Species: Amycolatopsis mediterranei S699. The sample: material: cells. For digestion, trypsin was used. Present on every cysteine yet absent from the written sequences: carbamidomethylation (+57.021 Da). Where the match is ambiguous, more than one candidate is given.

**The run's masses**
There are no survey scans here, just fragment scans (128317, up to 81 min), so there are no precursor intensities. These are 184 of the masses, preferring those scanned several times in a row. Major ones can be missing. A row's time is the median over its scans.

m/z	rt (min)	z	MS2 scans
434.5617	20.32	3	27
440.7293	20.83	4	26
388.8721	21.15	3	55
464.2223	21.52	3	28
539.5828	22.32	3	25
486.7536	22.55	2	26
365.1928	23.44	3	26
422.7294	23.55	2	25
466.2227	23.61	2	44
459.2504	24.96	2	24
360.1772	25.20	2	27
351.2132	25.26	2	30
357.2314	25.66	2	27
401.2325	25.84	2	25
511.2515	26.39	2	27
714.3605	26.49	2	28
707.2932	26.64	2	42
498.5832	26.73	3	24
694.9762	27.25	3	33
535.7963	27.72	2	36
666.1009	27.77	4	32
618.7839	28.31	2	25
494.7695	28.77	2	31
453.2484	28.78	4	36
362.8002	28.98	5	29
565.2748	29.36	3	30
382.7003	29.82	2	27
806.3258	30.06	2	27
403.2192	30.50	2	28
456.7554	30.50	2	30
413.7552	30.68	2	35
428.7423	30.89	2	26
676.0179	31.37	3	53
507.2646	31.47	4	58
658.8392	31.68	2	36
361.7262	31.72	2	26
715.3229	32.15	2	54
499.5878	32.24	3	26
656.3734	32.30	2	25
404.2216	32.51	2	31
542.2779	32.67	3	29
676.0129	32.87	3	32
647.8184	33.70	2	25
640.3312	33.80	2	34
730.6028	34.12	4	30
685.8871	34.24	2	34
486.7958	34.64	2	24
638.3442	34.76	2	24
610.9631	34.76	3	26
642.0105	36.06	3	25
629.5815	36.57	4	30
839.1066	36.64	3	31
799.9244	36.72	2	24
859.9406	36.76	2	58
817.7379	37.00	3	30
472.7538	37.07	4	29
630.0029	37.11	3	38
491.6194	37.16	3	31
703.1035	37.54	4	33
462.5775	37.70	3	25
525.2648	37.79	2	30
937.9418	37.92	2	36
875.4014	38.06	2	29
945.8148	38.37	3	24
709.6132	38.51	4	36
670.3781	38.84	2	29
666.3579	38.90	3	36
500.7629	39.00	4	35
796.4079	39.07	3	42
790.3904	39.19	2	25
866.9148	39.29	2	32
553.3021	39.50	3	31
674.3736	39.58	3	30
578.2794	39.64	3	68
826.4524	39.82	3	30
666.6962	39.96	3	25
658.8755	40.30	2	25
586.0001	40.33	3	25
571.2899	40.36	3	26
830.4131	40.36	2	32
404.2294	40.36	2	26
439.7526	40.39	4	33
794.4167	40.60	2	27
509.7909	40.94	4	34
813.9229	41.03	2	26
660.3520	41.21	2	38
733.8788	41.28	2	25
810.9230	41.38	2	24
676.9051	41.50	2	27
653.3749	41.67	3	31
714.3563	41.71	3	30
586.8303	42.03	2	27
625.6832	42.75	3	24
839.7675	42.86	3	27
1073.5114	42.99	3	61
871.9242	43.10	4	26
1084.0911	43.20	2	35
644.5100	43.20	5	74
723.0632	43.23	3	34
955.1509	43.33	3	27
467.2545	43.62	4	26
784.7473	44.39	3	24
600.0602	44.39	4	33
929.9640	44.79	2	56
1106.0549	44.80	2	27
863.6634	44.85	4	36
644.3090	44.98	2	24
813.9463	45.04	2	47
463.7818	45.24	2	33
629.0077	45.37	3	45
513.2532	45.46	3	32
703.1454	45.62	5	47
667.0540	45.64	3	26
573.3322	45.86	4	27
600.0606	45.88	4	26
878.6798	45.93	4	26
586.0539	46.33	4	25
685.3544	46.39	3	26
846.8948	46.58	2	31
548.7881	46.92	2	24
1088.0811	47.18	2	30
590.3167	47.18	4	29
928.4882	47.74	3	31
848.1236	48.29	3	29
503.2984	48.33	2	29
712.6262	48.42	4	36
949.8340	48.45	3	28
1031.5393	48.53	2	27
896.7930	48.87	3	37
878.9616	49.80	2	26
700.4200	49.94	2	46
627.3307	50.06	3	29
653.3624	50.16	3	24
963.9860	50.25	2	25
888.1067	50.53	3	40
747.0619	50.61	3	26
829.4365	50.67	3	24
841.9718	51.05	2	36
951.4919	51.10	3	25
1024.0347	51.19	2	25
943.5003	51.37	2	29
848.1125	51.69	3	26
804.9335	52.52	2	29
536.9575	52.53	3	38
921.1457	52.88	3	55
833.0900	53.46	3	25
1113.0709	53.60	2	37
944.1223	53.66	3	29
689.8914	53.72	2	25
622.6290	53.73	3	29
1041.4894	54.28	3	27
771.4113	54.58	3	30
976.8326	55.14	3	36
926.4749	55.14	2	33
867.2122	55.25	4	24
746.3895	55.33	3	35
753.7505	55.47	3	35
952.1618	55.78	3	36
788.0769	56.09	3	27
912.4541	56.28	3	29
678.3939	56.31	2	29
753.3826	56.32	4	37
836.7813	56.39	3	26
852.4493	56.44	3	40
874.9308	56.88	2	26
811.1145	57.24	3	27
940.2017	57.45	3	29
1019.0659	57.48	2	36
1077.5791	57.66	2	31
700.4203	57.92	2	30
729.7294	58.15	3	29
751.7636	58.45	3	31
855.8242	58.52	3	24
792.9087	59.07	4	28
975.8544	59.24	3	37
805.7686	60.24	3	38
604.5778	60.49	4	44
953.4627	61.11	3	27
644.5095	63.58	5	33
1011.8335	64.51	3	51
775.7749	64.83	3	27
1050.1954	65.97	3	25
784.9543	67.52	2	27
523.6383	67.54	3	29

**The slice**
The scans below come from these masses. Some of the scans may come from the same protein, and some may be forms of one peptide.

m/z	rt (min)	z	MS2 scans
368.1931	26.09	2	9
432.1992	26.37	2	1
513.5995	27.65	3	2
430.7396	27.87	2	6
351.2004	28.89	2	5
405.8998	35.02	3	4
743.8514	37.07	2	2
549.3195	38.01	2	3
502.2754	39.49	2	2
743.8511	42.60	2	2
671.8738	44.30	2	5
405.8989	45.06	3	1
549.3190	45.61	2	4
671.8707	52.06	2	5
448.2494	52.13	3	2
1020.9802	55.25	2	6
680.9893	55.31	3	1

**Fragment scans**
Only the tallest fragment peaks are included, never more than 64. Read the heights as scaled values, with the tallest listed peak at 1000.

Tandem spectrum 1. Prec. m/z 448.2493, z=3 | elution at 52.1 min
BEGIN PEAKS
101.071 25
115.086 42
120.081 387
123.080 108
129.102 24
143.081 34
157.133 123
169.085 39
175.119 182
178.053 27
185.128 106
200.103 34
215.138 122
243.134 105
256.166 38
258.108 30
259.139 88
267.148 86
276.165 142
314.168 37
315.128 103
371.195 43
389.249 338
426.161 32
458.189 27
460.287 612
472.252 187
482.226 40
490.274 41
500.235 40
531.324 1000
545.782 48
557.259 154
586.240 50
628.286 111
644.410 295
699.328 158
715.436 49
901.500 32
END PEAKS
Putative peptide: LEAQDAALAALTR
Conf.: 0.99
Next best: nothing close
Identified fragments:
- y1, 175.119
- y2, 276.165
- y3, 389.249
- y4, 460.287
- y5, 531.324
- y6, 644.410
- y7, 715.436
- y9, 901.500
- b2, 243.134
- b3, 314.168
- b5, 557.259
- b6, 628.286
- b7, 699.328
- y2-17, 259.139
- a2, 215.138
- internal AA-28, 115.086
- internal AA, 143.081
- internal AL-28, 157.133
- internal AL, 185.128
- internal AQ, 200.103
- internal AAL, 256.166
- internal DAA, 258.108
- internal AQD, 315.128
- Imm-Q, 101.071

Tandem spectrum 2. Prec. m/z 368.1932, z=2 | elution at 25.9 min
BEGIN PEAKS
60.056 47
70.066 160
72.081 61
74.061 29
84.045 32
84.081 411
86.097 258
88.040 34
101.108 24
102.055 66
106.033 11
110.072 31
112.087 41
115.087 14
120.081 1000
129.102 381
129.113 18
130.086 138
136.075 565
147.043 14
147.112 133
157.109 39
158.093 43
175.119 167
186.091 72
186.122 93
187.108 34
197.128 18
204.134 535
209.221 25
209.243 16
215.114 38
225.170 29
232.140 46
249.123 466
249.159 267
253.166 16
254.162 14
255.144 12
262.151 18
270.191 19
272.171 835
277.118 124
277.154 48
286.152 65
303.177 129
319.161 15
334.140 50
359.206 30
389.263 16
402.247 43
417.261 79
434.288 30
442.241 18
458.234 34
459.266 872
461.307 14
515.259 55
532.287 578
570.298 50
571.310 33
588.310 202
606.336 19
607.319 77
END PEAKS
Putative peptide: FEGVAGR
Conf.: 0.99
Next best: nothing close
Identified fragments:
- y1, 175.119
- y2, 232.140
- y3, 303.177
- y4, 402.247
- y5, 459.266
- y6, 588.310
- b2, 277.118
- b3, 334.140
- y1-18, 157.109
- y1-17, 158.093
- y2-17, 215.114
- y3-17, 286.152
- y5-17, 442.241
- y6-18, 570.298
- a2, 249.123
- Imm-V, 72.081
- Imm-E-18, 84.045
- Imm-E, 102.055
- Imm-R-17, 112.087
- Imm-F, 120.081
- Imm-R, 129.113

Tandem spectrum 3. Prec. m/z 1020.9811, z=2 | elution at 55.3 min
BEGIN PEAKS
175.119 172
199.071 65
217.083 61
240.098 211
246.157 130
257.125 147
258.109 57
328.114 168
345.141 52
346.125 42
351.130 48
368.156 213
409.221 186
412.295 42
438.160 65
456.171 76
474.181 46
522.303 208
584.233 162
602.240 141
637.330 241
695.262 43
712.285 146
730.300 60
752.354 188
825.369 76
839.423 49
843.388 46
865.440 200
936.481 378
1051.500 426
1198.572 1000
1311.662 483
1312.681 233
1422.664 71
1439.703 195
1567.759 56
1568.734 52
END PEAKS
Putative peptide: ESEQQQIFDALDDIYAR
Conf.: 0.99
Next best: nothing close
Identified fragments:
- y1, 175.119
- y2, 246.157
- y3, 409.221
- y4, 522.303
- y5, 637.330
- y6, 752.354
- y7, 865.440
- y8, 936.481
- y9, 1051.500
- y10, 1198.572
- y11, 1311.662
- y12, 1439.703
- y13, 1567.759
- b2, 217.083
- b3, 346.125
- b4, 474.181
- b5, 602.240
- b6, 730.300
- b7, 843.388
- y12-17, 1422.664
- y14-18(2+), 839.423
- b2-18, 199.071
- b3-18, 328.114
- b4-18, 456.171
- b5-18, 584.233
- b6-18, 712.285
- b7-18, 825.369
- internal EQ-18, 240.098
- internal QQ, 257.125
- internal EQ, 258.109
- internal SEQ, 345.141

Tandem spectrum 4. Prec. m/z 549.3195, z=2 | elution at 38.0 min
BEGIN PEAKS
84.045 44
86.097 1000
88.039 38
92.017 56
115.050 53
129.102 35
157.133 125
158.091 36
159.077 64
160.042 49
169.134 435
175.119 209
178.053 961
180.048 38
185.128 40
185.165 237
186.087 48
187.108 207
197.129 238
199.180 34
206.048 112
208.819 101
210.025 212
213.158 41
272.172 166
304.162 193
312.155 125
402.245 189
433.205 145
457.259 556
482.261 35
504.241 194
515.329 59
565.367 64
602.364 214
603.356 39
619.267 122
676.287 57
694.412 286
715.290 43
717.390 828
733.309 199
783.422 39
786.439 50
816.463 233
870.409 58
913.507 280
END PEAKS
Putative peptide: LAPVDSLGAVR
Conf.: 0.99
Next best: nothing close
Identified fragments:
- y1, 175.119
- y4, 402.245
- y5, 515.329
- y6, 602.364
- y7, 717.390
- y8, 816.463
- y9, 913.507
- y9(2+), 457.259
- b2, 185.128
- y1-17, 158.091
- a2, 157.133
- internal PV-28, 169.134
- internal PV, 197.129
- internal PVD, 312.155
- Imm-L/I, 86.097
- Imm-D, 88.039

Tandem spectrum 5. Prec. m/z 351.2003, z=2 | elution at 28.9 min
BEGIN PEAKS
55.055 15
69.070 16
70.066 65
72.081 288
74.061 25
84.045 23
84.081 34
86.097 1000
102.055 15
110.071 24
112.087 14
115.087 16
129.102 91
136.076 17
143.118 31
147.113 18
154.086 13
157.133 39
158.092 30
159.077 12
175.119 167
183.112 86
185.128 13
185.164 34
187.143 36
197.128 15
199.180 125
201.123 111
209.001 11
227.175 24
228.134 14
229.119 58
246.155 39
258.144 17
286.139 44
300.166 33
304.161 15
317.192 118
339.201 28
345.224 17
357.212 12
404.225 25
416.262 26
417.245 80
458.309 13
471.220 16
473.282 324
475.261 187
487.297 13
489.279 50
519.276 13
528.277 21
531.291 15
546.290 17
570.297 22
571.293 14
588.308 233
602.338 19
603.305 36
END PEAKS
Putative peptide: LDGVAAR
Conf.: 0.95
Next best: nothing close
Identified fragments:
- y1, 175.119
- y2, 246.155
- y3, 317.192
- y4, 416.262
- y5, 473.282
- y6, 588.308
- b2, 229.119
- b3, 286.139
- y1-17, 158.092
- y3-17, 300.166
- y6-18, 570.297
- a2, 201.123
- a3, 258.144
- internal GVA, 228.134
- Imm-V, 72.081
- Imm-L/I, 86.097
- Imm-R-17, 112.087

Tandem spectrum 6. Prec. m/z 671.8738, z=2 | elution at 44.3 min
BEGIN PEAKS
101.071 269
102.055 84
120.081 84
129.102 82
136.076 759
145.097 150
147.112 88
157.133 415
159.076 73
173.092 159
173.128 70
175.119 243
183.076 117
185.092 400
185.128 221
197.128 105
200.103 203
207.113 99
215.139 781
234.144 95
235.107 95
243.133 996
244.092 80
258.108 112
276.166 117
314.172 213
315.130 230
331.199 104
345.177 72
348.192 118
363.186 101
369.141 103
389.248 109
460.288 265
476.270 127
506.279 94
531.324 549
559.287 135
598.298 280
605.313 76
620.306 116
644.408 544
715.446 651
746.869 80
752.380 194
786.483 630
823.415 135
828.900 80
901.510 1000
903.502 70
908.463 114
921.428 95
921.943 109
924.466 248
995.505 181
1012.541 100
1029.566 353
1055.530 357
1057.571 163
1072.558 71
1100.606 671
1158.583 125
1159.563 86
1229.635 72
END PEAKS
Same neutral mass as scan 1, at another charge, but 8 min earlier. Recurring here: scan 1's y1, y2, y3, y4, y5, y6, y7 and y9.
Putative peptide: LEAQDAALAALTR
Conf.: 0.90
Next best: nothing close
Identified fragments:
- y1, 175.119
- y2, 276.166
- y3, 389.248
- y4, 460.288
- y5, 531.324
- y6, 644.408
- y7, 715.446
- y8, 786.483
- y9, 901.510
- y10, 1029.566
- y11, 1100.606
- b2, 243.133
- b3, 314.172
- y10-17, 1012.541
- y10-18(2+), 506.279
- a2, 215.139
- internal AQ, 200.103
- internal QD, 244.092
- internal DAA, 258.108
- internal AQD, 315.130
- Imm-Q, 101.071
- Imm-E, 102.055
Probable second peptide in the scan: ALYATAFEIESK (2+, m/z 671.85): y1 147.112, b2 185.128, y2 234.144, b3 348.192, y3 363.186, y4 476.270, y5 605.313, y6 752.380, y7 823.415, y8 924.466, y9 995.505

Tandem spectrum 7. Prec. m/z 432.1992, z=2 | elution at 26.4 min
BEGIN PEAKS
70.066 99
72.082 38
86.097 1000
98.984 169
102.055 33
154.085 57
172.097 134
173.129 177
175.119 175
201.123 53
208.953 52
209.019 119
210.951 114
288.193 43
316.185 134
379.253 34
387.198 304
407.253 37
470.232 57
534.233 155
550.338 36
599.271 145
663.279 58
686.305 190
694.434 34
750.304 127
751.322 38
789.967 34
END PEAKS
Putative peptide: LSEM(ox)PDR
Conf.: 0.99
Next best: nothing close
Identified fragments:
- y1, 175.119
- y3, 387.198
- y4, 534.233
- y5, 663.279
- y6, 750.304
- b2, 201.123
- y4-64, 470.232
- y6-64, 686.305
- a2, 173.129
- Imm-P, 70.066
- Imm-L/I, 86.097
- Imm-E, 102.055

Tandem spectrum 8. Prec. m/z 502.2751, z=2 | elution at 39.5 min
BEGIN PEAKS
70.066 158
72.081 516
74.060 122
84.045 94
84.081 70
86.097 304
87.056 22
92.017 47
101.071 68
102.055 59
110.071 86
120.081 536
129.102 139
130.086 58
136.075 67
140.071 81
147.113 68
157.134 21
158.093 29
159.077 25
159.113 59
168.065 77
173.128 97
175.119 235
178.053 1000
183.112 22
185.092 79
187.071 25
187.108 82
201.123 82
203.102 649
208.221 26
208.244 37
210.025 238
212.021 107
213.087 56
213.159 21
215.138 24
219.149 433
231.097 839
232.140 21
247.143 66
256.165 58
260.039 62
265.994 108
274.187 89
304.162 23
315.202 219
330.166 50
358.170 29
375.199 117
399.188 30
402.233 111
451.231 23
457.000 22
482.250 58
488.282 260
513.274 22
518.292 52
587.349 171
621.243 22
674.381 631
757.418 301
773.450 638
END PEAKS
Putative peptide: TEVSVLAER
Conf.: 0.99
Next best: nothing close
Identified fragments:
- y1, 175.119
- y2, 304.162
- y3, 375.199
- y4, 488.282
- y5, 587.349
- y6, 674.381
- y7, 773.450
- b2, 231.097
- b3, 330.166
- y1-17, 158.093
- y3-17, 358.170
- b2-18, 213.087
- b4-18, 399.188
- a1, 74.060
- a2, 203.102
- internal VS-28, 159.113
- internal VS, 187.108
- internal VL, 213.159
- Imm-V, 72.081
- Imm-E-18, 84.045
- Imm-L/I, 86.097
- Imm-E, 102.055

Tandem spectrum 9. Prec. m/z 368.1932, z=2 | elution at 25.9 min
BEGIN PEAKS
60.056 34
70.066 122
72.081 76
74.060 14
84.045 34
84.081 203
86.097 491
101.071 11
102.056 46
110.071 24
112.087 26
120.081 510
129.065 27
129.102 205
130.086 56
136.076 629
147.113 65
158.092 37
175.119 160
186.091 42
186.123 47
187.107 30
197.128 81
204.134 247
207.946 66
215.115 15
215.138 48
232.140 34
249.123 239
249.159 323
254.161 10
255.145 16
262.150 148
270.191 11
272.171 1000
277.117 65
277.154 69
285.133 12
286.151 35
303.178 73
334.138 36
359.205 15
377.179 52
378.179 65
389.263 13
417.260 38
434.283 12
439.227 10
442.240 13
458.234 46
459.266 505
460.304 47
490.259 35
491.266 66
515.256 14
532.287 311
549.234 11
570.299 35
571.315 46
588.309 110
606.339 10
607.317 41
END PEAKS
Same precursor as scan 2 and at about the same time. Shared peaks include scan 2's b2, b3, y1, y2, y3, y5 and y6.
Putative peptide: FEGVAGR
Conf.: 0.99
Next best: nothing close
Identified fragments:
- y1, 175.119
- y2, 232.140
- y3, 303.178
- y5, 459.266
- y6, 588.309
- b2, 277.117
- b3, 334.138
- y1-17, 158.092
- y2-17, 215.115
- y3-17, 286.151
- y5-17, 442.240
- y6-18, 570.299
- a2, 249.123
- Imm-V, 72.081
- Imm-E-18, 84.045
- Imm-E, 102.056
- Imm-R-17, 112.087
- Imm-F, 120.081

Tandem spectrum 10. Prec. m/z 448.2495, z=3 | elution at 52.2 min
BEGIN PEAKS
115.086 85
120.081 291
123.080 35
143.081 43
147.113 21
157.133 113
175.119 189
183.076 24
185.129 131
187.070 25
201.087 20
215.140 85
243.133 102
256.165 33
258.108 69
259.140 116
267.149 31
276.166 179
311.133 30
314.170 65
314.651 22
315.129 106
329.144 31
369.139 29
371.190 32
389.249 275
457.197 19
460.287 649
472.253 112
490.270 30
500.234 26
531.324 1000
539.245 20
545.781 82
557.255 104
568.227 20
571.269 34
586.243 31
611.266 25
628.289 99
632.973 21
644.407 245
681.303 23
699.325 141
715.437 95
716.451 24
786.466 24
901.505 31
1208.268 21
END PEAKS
The same precursor as scan 1 and at about the same time. The peaks in common include that scan's y1, y2, y3, y4, y5, y6, y7 and y9.
Putative peptide: LEAQDAALAALTR
Conf.: 0.99
Next best: nothing close
Identified fragments:
- y1, 175.119
- y2, 276.166
- y3, 389.249
- y4, 460.287
- y5, 531.324
- y6, 644.407
- y7, 715.437
- y9, 901.505
- b2, 243.133
- b3, 314.170
- b5, 557.255
- b6, 628.289
- b7, 699.325
- y2-17, 259.140
- b5-18, 539.245
- b6-17, 611.266
- a2, 215.140
- internal AA-28, 115.086
- internal AA, 143.081
- internal AL-28, 157.133
- internal EA-18, 183.076
- internal AL, 185.129
- internal DA, 187.070
- internal EA, 201.087
- internal AAL, 256.165
- internal DAA, 258.108
- internal EAQ-18, 311.133
- internal AQD, 315.129
- internal EAQ, 329.144
- internal DAAL, 371.190

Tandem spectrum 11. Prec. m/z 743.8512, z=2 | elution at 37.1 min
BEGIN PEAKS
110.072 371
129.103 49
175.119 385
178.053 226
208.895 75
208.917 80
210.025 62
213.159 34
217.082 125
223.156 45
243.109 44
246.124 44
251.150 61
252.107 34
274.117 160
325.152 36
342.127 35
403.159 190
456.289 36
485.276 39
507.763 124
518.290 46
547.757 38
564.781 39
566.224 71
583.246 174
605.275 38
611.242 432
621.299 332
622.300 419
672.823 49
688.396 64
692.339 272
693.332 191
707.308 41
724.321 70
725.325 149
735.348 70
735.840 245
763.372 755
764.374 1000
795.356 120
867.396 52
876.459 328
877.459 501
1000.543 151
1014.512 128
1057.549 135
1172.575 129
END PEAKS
Putative peptide: (ac)-TTDNHIAAPSFDR
Conf.: 0.90
Next best: nothing close
Identified fragments:
- y1, 175.119
- y5, 621.299
- y6, 692.339
- y7, 763.372
- y8, 876.459
- b5, 611.242
- b6, 724.321
- b7, 795.356
- b3-18, 342.127
- b6-17, 707.308
- a5, 583.246
- Imm-H, 110.072

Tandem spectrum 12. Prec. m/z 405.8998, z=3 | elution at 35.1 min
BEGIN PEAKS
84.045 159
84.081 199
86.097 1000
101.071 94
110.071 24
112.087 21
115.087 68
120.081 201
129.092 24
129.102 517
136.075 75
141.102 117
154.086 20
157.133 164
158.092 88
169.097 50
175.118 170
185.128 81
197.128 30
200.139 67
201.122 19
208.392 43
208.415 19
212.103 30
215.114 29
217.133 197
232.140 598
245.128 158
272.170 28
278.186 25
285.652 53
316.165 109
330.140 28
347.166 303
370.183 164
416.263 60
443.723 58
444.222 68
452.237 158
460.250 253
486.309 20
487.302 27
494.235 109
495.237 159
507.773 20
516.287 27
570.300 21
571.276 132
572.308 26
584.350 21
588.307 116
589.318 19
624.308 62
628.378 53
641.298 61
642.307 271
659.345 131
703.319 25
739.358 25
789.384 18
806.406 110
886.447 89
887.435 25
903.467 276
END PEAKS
Putative peptide: LAKPFAQLDGR
Conf.: 0.99
Next best: nothing close
Identified fragments:
- y1, 175.118
- y2, 232.140
- y3, 347.166
- y4, 460.250
- y5, 588.307
- y6, 659.345
- y7, 806.406
- y8, 903.467
- y8(2+), 452.237
- y9(2+), 516.287
- b2, 185.128
- b6, 628.378
- y1-17, 158.092
- y2-17, 215.114
- y3-17, 330.140
- y5-18, 570.300
- y5-18(2+), 285.652
- y7-17, 789.384
- y8-17, 886.447
- y8-17(2+), 443.723
- y9-17(2+), 507.773
- b4-17(2+), 197.128
- a2, 157.133
- internal AK, 200.139
- internal PF-28, 217.133
- internal PF, 245.128
- internal PFA, 316.165
- internal PFAQ, 444.222
- Imm-Q-17, 84.045
- Imm-K-17, 84.081
- Imm-L/I, 86.097
- Imm-Q, 101.071
- Imm-R-17, 112.087
- Imm-F, 120.081

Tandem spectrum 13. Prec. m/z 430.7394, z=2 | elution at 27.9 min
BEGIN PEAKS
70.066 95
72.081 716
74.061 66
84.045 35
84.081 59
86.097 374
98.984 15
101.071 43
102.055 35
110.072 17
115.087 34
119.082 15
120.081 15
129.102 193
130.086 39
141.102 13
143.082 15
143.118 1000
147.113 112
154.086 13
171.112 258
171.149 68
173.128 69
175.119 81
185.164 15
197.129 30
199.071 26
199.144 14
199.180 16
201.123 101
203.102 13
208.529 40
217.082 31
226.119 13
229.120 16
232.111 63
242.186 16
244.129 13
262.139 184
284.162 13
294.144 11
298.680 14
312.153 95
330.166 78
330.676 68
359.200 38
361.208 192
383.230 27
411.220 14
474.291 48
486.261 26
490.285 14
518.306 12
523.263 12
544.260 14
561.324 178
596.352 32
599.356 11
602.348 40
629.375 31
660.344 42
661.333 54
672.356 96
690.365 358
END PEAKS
Putative peptide: AVESIVDK
Conf.: 0.99
Next best: nothing close
Identified fragments:
- y1, 147.113
- y2, 262.139
- y3, 361.208
- y4, 474.291
- y5, 561.324
- y6, 690.365
- b2, 171.112
- y1-18, 129.102
- y1-17, 130.086
- y2-18, 244.129
- y6-18, 672.356
- a2, 143.118
- internal SI-28, 173.128
- internal ES-18, 199.071
- internal SI, 201.123
- internal ES, 217.082
- internal VE, 229.120
- internal ESI-18, 312.153
- internal ESI, 330.166
- Imm-V, 72.081
- Imm-E-18, 84.045
- Imm-K-17, 84.081
- Imm-L/I, 86.097
- Imm-E, 102.055

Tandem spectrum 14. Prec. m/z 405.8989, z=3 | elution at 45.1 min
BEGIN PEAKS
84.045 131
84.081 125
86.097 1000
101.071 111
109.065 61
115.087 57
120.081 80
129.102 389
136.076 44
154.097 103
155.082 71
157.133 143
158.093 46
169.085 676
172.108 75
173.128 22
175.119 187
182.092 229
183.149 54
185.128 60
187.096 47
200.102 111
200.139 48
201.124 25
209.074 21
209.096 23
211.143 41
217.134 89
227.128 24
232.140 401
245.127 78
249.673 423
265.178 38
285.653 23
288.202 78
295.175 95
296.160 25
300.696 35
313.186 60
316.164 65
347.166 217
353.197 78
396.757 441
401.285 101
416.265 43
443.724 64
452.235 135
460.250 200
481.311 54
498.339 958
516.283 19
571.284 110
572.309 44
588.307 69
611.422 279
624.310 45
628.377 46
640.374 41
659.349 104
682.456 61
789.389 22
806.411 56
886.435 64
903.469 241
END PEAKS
Same precursor as scan 12, but 10 min later. Shared peaks include that scan's y3, y4, y5, y6, y7, y8, y8(2+) and y9(2+).
Putative peptide: LAKPFAQLDGR
Conf.: 0.99
Next best: nothing close
Identified fragments:
- y1, 175.119
- y2, 232.140
- y3, 347.166
- y4, 460.250
- y5, 588.307
- y6, 659.349
- y7, 806.411
- y8, 903.469
- y8(2+), 452.235
- y9(2+), 516.283
- b2, 185.128
- b6, 628.377
- y1-17, 158.093
- y5-17, 571.284
- y5-18(2+), 285.653
- y7-17, 789.389
- y8-17, 886.435
- y8-17(2+), 443.724
- a2, 157.133
- internal AQL, 313.186
- internal PFA, 316.164
- Imm-Q-17, 84.045
- Imm-K-17, 84.081
- Imm-L/I, 86.097
- Imm-Q, 101.071
- Imm-F, 120.081

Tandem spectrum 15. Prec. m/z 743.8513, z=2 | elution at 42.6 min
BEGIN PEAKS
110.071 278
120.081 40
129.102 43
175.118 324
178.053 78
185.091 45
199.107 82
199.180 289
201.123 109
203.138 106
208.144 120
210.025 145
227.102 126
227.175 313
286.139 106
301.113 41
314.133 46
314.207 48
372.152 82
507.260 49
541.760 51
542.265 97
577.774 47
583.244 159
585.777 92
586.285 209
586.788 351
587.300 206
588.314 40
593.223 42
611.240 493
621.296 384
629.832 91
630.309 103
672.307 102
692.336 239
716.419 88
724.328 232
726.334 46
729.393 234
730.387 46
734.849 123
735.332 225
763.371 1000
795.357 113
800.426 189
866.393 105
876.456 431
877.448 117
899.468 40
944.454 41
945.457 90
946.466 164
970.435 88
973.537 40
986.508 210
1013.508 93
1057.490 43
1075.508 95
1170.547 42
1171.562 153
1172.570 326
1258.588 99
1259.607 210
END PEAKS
Same precursor as scan 11, but 5 min later. Shared peaks include that scan's b5, b6, b7, y1, y5, y6, y7 and y8.
Putative peptide: (ac)-TTDNHIAAPSFDR
Conf.: 0.99
Next best: nothing close
Identified fragments:
- y1, 175.118
- y5, 621.296
- y6, 692.336
- y7, 763.371
- y8, 876.456
- y9, 1013.508
- y9(2+), 507.260
- b5, 611.240
- b6, 724.328
- b7, 795.357
- b8, 866.393
- b2-18, 227.102
- b5-18, 593.223
- a5, 583.244
- p-18(2+), 734.849
- p-17(2+), 735.332
- internal PS, 185.091
- Imm-H, 110.071
- Imm-F, 120.081

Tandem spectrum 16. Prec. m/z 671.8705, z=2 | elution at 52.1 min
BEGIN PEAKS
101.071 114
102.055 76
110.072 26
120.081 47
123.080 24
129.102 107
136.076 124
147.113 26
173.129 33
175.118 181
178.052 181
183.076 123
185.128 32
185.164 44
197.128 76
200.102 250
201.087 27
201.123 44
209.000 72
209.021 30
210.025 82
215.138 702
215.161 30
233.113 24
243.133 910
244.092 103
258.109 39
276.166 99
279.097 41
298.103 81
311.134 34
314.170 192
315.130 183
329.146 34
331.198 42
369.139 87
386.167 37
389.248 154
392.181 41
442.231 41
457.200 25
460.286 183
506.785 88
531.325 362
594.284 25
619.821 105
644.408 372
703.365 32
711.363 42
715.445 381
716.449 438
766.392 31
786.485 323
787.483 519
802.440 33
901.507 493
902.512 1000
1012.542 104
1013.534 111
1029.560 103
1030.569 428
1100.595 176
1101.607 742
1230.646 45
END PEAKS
Same neutral mass as scan 10, in a different charge state and at about the same time. The peaks in common include scan 10's y1, y2, y3, y4, y5, y6, y7 and y9.
Putative peptide: LEAQDAALAALTR
Conf.: 0.99
Next best: nothing close
Identified fragments:
- y1, 175.118
- y2, 276.166
- y3, 389.248
- y4, 460.286
- y5, 531.325
- y6, 644.408
- y7, 715.445
- y8, 786.485
- y9, 901.507
- y10, 1029.560
- y11, 1100.595
- b2, 243.133
- b3, 314.170
- b4, 442.231
- y10-17, 1012.542
- a2, 215.138
- internal EA-18, 183.076
- internal AL, 185.128
- internal AQ, 200.102
- internal EA, 201.087
- internal QD, 244.092
- internal DAA, 258.109
- internal EAQ-18, 311.134
- internal AQD, 315.130
- internal EAQ, 329.146
- internal AQDA, 386.167
- Imm-Q, 101.071
- Imm-E, 102.055

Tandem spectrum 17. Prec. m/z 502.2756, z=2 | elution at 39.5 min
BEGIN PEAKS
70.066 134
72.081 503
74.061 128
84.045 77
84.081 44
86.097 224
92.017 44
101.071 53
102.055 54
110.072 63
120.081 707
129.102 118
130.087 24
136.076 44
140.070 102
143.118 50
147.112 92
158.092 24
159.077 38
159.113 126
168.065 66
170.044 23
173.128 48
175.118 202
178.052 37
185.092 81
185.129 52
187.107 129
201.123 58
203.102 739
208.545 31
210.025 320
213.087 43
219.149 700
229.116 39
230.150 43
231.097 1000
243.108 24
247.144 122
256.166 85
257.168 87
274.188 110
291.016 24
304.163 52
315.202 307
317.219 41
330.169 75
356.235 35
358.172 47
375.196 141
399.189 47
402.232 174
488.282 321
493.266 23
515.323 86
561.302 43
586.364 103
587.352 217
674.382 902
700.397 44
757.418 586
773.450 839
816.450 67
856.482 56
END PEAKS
The same precursor as scan 8 and at about the same time. Recurring here: that scan's b3, y1, y2, y3, y4, y5, y6 and y7.
Putative peptide: TEVSVLAER
Conf.: 0.99
Next best: nothing close
Identified fragments:
- y1, 175.118
- y2, 304.163
- y3, 375.196
- y4, 488.282
- y5, 587.352
- y6, 674.382
- y7, 773.450
- b2, 231.097
- b3, 330.169
- y1-17, 158.092
- y3-17, 358.172
- b2-18, 213.087
- b4-18, 399.189
- a1, 74.061
- a2, 203.102
- p-18(2+), 493.266
- internal VS-28, 159.113
- internal LA, 185.129
- internal VS, 187.107
- internal EV-28, 201.123
- internal EV, 229.116
- Imm-V, 72.081
- Imm-E-18, 84.045
- Imm-L/I, 86.097
- Imm-E, 102.055
Probable second peptide in the scan: FVGNALSPAK (2+, m/z 502.28): y1 147.112, b2 247.144, y3 315.202, y4 402.232, y7 700.397, y8 757.418, y9 856.482

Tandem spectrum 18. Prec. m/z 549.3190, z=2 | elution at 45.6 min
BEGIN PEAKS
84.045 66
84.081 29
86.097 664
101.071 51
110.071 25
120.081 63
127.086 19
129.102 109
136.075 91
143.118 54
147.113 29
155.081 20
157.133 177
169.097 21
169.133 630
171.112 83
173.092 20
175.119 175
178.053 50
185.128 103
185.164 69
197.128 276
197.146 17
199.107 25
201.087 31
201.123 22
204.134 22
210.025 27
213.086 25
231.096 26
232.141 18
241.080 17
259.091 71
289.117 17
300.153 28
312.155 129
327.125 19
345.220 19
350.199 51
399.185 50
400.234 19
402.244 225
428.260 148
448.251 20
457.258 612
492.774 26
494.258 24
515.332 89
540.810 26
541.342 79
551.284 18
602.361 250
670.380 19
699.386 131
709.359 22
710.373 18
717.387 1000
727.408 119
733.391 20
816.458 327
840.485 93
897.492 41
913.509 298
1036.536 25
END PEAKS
The same precursor as scan 4, but 8 min later. Shared peaks include scan 4's y1, y4, y5, y6, y7, y8, y9 and y9(2+).
Putative peptide: LAPVDSLGAVR
Conf.: 0.99
Next best: nothing close
Identified fragments:
- y1, 175.119
- y3, 345.220
- y4, 402.244
- y5, 515.332
- y6, 602.361
- y7, 717.387
- y8, 816.458
- y9, 913.509
- y9(2+), 457.258
- y10(2+), 492.774
- b2, 185.128
- y9-18(2+), 448.251
- a2, 157.133
- p-17(2+), 540.810
- internal LG-28, 143.118
- internal AP, 169.097
- internal PV-28, 169.133
- internal LG, 171.112
- internal PV, 197.128
- internal SL, 201.123
- internal PVD, 312.155
- internal PVDS, 399.185
- Imm-L/I, 86.097

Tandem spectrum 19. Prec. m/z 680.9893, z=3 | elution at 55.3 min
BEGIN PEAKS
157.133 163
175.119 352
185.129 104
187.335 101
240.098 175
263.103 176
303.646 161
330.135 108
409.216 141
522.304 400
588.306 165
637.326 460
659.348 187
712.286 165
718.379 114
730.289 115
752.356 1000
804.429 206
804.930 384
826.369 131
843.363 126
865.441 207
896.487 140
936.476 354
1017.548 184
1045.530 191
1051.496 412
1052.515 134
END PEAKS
The same neutral mass as scan 3, at another charge and at about the same time. Recurring here: scan 3's y1, y3, y4, y5, y6, y7, y8 and y9.
Putative peptide: ESEQQQIFDALDDIYAR
Conf.: 0.99
Next best: nothing close
Identified fragments:
- y1, 175.119
- y3, 409.216
- y4, 522.304
- y5, 637.326
- y6, 752.356
- y7, 865.441
- y8, 936.476
- y9, 1051.496
- b6, 730.289
- b6-18, 712.286
- b7-17, 826.369
- internal AL-28, 157.133
- internal AL, 185.129
- internal FD, 263.103

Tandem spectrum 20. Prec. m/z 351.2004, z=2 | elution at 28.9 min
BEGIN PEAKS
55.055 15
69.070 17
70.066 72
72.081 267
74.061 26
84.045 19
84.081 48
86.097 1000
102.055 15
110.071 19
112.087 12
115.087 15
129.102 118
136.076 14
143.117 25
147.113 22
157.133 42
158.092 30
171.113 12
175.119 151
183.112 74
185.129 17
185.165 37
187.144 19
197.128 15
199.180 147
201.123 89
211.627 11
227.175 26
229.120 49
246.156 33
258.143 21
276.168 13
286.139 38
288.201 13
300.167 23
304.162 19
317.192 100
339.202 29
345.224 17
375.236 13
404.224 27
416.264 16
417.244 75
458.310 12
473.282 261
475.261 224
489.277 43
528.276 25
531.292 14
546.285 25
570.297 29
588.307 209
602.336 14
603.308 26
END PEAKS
Same precursor as scan 5 and at about the same time. Shared peaks include scan 5's b2, b3, y1, y2, y3, y4, y5 and y6.
Putative peptide: LDGVAAR
Conf.: 0.95
Next best: nothing close
Identified fragments:
- y1, 175.119
- y2, 246.156
- y3, 317.192
- y4, 416.264
- y5, 473.282
- y6, 588.307
- b2, 229.120
- b3, 286.139
- y1-17, 158.092
- y3-17, 300.167
- y6-18, 570.297
- a2, 201.123
- a3, 258.143
- internal VA-28, 143.117
- internal VA, 171.113
- Imm-V, 72.081
- Imm-L/I, 86.097
- Imm-R-17, 112.087

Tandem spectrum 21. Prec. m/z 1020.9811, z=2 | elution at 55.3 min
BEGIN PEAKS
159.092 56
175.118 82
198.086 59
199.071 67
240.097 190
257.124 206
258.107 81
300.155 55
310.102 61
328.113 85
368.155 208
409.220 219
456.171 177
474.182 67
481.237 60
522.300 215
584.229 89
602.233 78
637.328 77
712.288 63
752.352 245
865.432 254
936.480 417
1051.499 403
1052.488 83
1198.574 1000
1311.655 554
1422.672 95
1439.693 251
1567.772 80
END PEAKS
The same precursor as scan 3 and at about the same time. Shared peaks include scan 3's y6, y7, y8, y9, y10, y11, y12 and y13.
Putative peptide: ESEQQQIFDALDDIYAR
Conf.: 0.99
Next best: nothing close
Identified fragments:
- y1, 175.118
- y3, 409.220
- y4, 522.300
- y5, 637.328
- y6, 752.352
- y7, 865.432
- y8, 936.480
- y9, 1051.499
- y10, 1198.574
- y11, 1311.655
- y12, 1439.693
- y13, 1567.772
- b4, 474.182
- b5, 602.233
- y12-17, 1422.672
- b2-18, 199.071
- b3-18, 328.113
- b4-18, 456.171
- b5-18, 584.229
- b6-18, 712.288
- internal EQ-18, 240.097
- internal QQ, 257.124
- internal EQ, 258.107
- internal DAL, 300.155

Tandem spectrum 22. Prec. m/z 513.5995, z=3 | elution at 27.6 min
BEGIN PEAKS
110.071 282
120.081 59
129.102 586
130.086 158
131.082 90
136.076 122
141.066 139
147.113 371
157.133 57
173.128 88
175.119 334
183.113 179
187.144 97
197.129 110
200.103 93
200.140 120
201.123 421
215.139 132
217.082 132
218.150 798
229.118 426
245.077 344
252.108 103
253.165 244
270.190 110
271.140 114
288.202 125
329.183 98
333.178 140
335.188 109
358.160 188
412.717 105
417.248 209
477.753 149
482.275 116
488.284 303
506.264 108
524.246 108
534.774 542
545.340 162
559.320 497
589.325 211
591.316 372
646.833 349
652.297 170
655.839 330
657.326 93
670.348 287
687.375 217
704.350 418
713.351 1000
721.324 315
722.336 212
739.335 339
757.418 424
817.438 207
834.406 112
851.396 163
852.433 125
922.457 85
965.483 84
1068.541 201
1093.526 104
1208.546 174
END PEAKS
Putative peptide: IDELGGHLDKQDAK
Conf.: 0.99
Next best: nothing close
Identified fragments:
- y1, 147.113
- y2, 218.150
- y3, 333.178
- y5, 589.325
- y6, 704.350
- y7, 817.438
- y8(2+), 477.753
- y9(2+), 506.264
- y10, 1068.541
- y10(2+), 534.774
- y11(2+), 591.316
- y12(2+), 655.839
- y13(2+), 713.351
- b2, 229.118
- b3, 358.160
- y1-18, 129.102
- y1-17, 130.086
- y2-18, 200.140
- y12-18(2+), 646.833
- a2, 201.123
- internal DE-28, 217.082
- internal DE, 245.077
- internal GGH, 252.108
- Imm-H, 110.071

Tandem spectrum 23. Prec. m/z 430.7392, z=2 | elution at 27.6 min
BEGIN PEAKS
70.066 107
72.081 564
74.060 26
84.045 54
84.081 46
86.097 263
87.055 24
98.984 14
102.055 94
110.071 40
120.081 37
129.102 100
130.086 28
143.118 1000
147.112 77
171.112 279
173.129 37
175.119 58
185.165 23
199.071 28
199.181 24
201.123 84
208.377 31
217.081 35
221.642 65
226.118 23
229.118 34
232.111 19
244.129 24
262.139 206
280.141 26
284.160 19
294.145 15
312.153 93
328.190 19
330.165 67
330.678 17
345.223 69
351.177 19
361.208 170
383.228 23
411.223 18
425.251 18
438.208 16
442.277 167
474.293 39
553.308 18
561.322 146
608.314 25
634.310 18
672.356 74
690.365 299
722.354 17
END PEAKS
The same precursor as scan 13 and at about the same time. Recurring here: that scan's b2, y1, y2, y3, y4, y5 and y6.
Putative peptide: AVESIVDK
Conf.: 0.99
Next best: nothing close
Identified fragments:
- y1, 147.112
- y2, 262.139
- y3, 361.208
- y4, 474.293
- y5, 561.322
- y6, 690.365
- b2, 171.112
- y1-18, 129.102
- y1-17, 130.086
- y2-18, 244.129
- y6-18, 672.356
- a2, 143.118
- internal SI-28, 173.129
- internal ES-18, 199.071
- internal SI, 201.123
- internal ES, 217.081
- internal VE, 229.118
- internal ESI-18, 312.153
- internal ESI, 330.165
- Imm-V, 72.081
- Imm-E-18, 84.045
- Imm-K-17, 84.081
- Imm-L/I, 86.097
- Imm-E, 102.055

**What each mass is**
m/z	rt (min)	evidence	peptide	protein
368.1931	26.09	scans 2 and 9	FEGVAGR	PA containing protein (A0A9R0U696)
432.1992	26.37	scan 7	LSEM(ox)PDR	PA containing protein (A0A9R0U696)
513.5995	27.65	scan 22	IDELGGHLDKQDAK	PA containing protein (A0A9R0U696)
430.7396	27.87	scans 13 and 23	AVESIVDK	PA containing protein (A0A9R0U696)
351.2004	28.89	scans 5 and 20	LDGVAAR	PA containing protein (A0A9R0U696)
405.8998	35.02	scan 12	LAKPFAQLDGR	PA containing protein (A0A9R0U696)
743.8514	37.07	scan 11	(ac)-TTDNHIAAPSFDR	PA containing protein (A0A9R0U696)
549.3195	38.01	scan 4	LAPVDSLGAVR	PA containing protein (A0A9R0U696)
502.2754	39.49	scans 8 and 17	TEVSVLAER	PA containing protein (A0A9R0U696)
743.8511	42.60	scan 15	(ac)-TTDNHIAAPSFDR	PA containing protein (A0A9R0U696)
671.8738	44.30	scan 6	LEAQDAALAALTR	PA containing protein (A0A9R0U696)
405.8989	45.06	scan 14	LAKPFAQLDGR	PA containing protein (A0A9R0U696)
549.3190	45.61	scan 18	LAPVDSLGAVR	PA containing protein (A0A9R0U696)
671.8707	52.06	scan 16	LEAQDAALAALTR	PA containing protein (A0A9R0U696)
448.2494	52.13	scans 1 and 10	LEAQDAALAALTR	PA containing protein (A0A9R0U696)
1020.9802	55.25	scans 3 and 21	ESEQQQIFDALDDIYAR	PA containing protein (A0A9R0U696)
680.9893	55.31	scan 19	ESEQQQIFDALDDIYAR	PA containing protein (A0A9R0U696)

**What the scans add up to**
- Scans 1, 2, 3, 4, 5, 6, 7, 8, 9, 10, 11, 12, 13, 14, 15, 16, 17, 18, 19, 20, 21, 22 and 23: 11 peptides of PA containing protein (RAM_04395, A0A9R0U696). These scans cover residues 2-14, 27-54, 57-72, 80-125 and 140-153 of its 374 residues.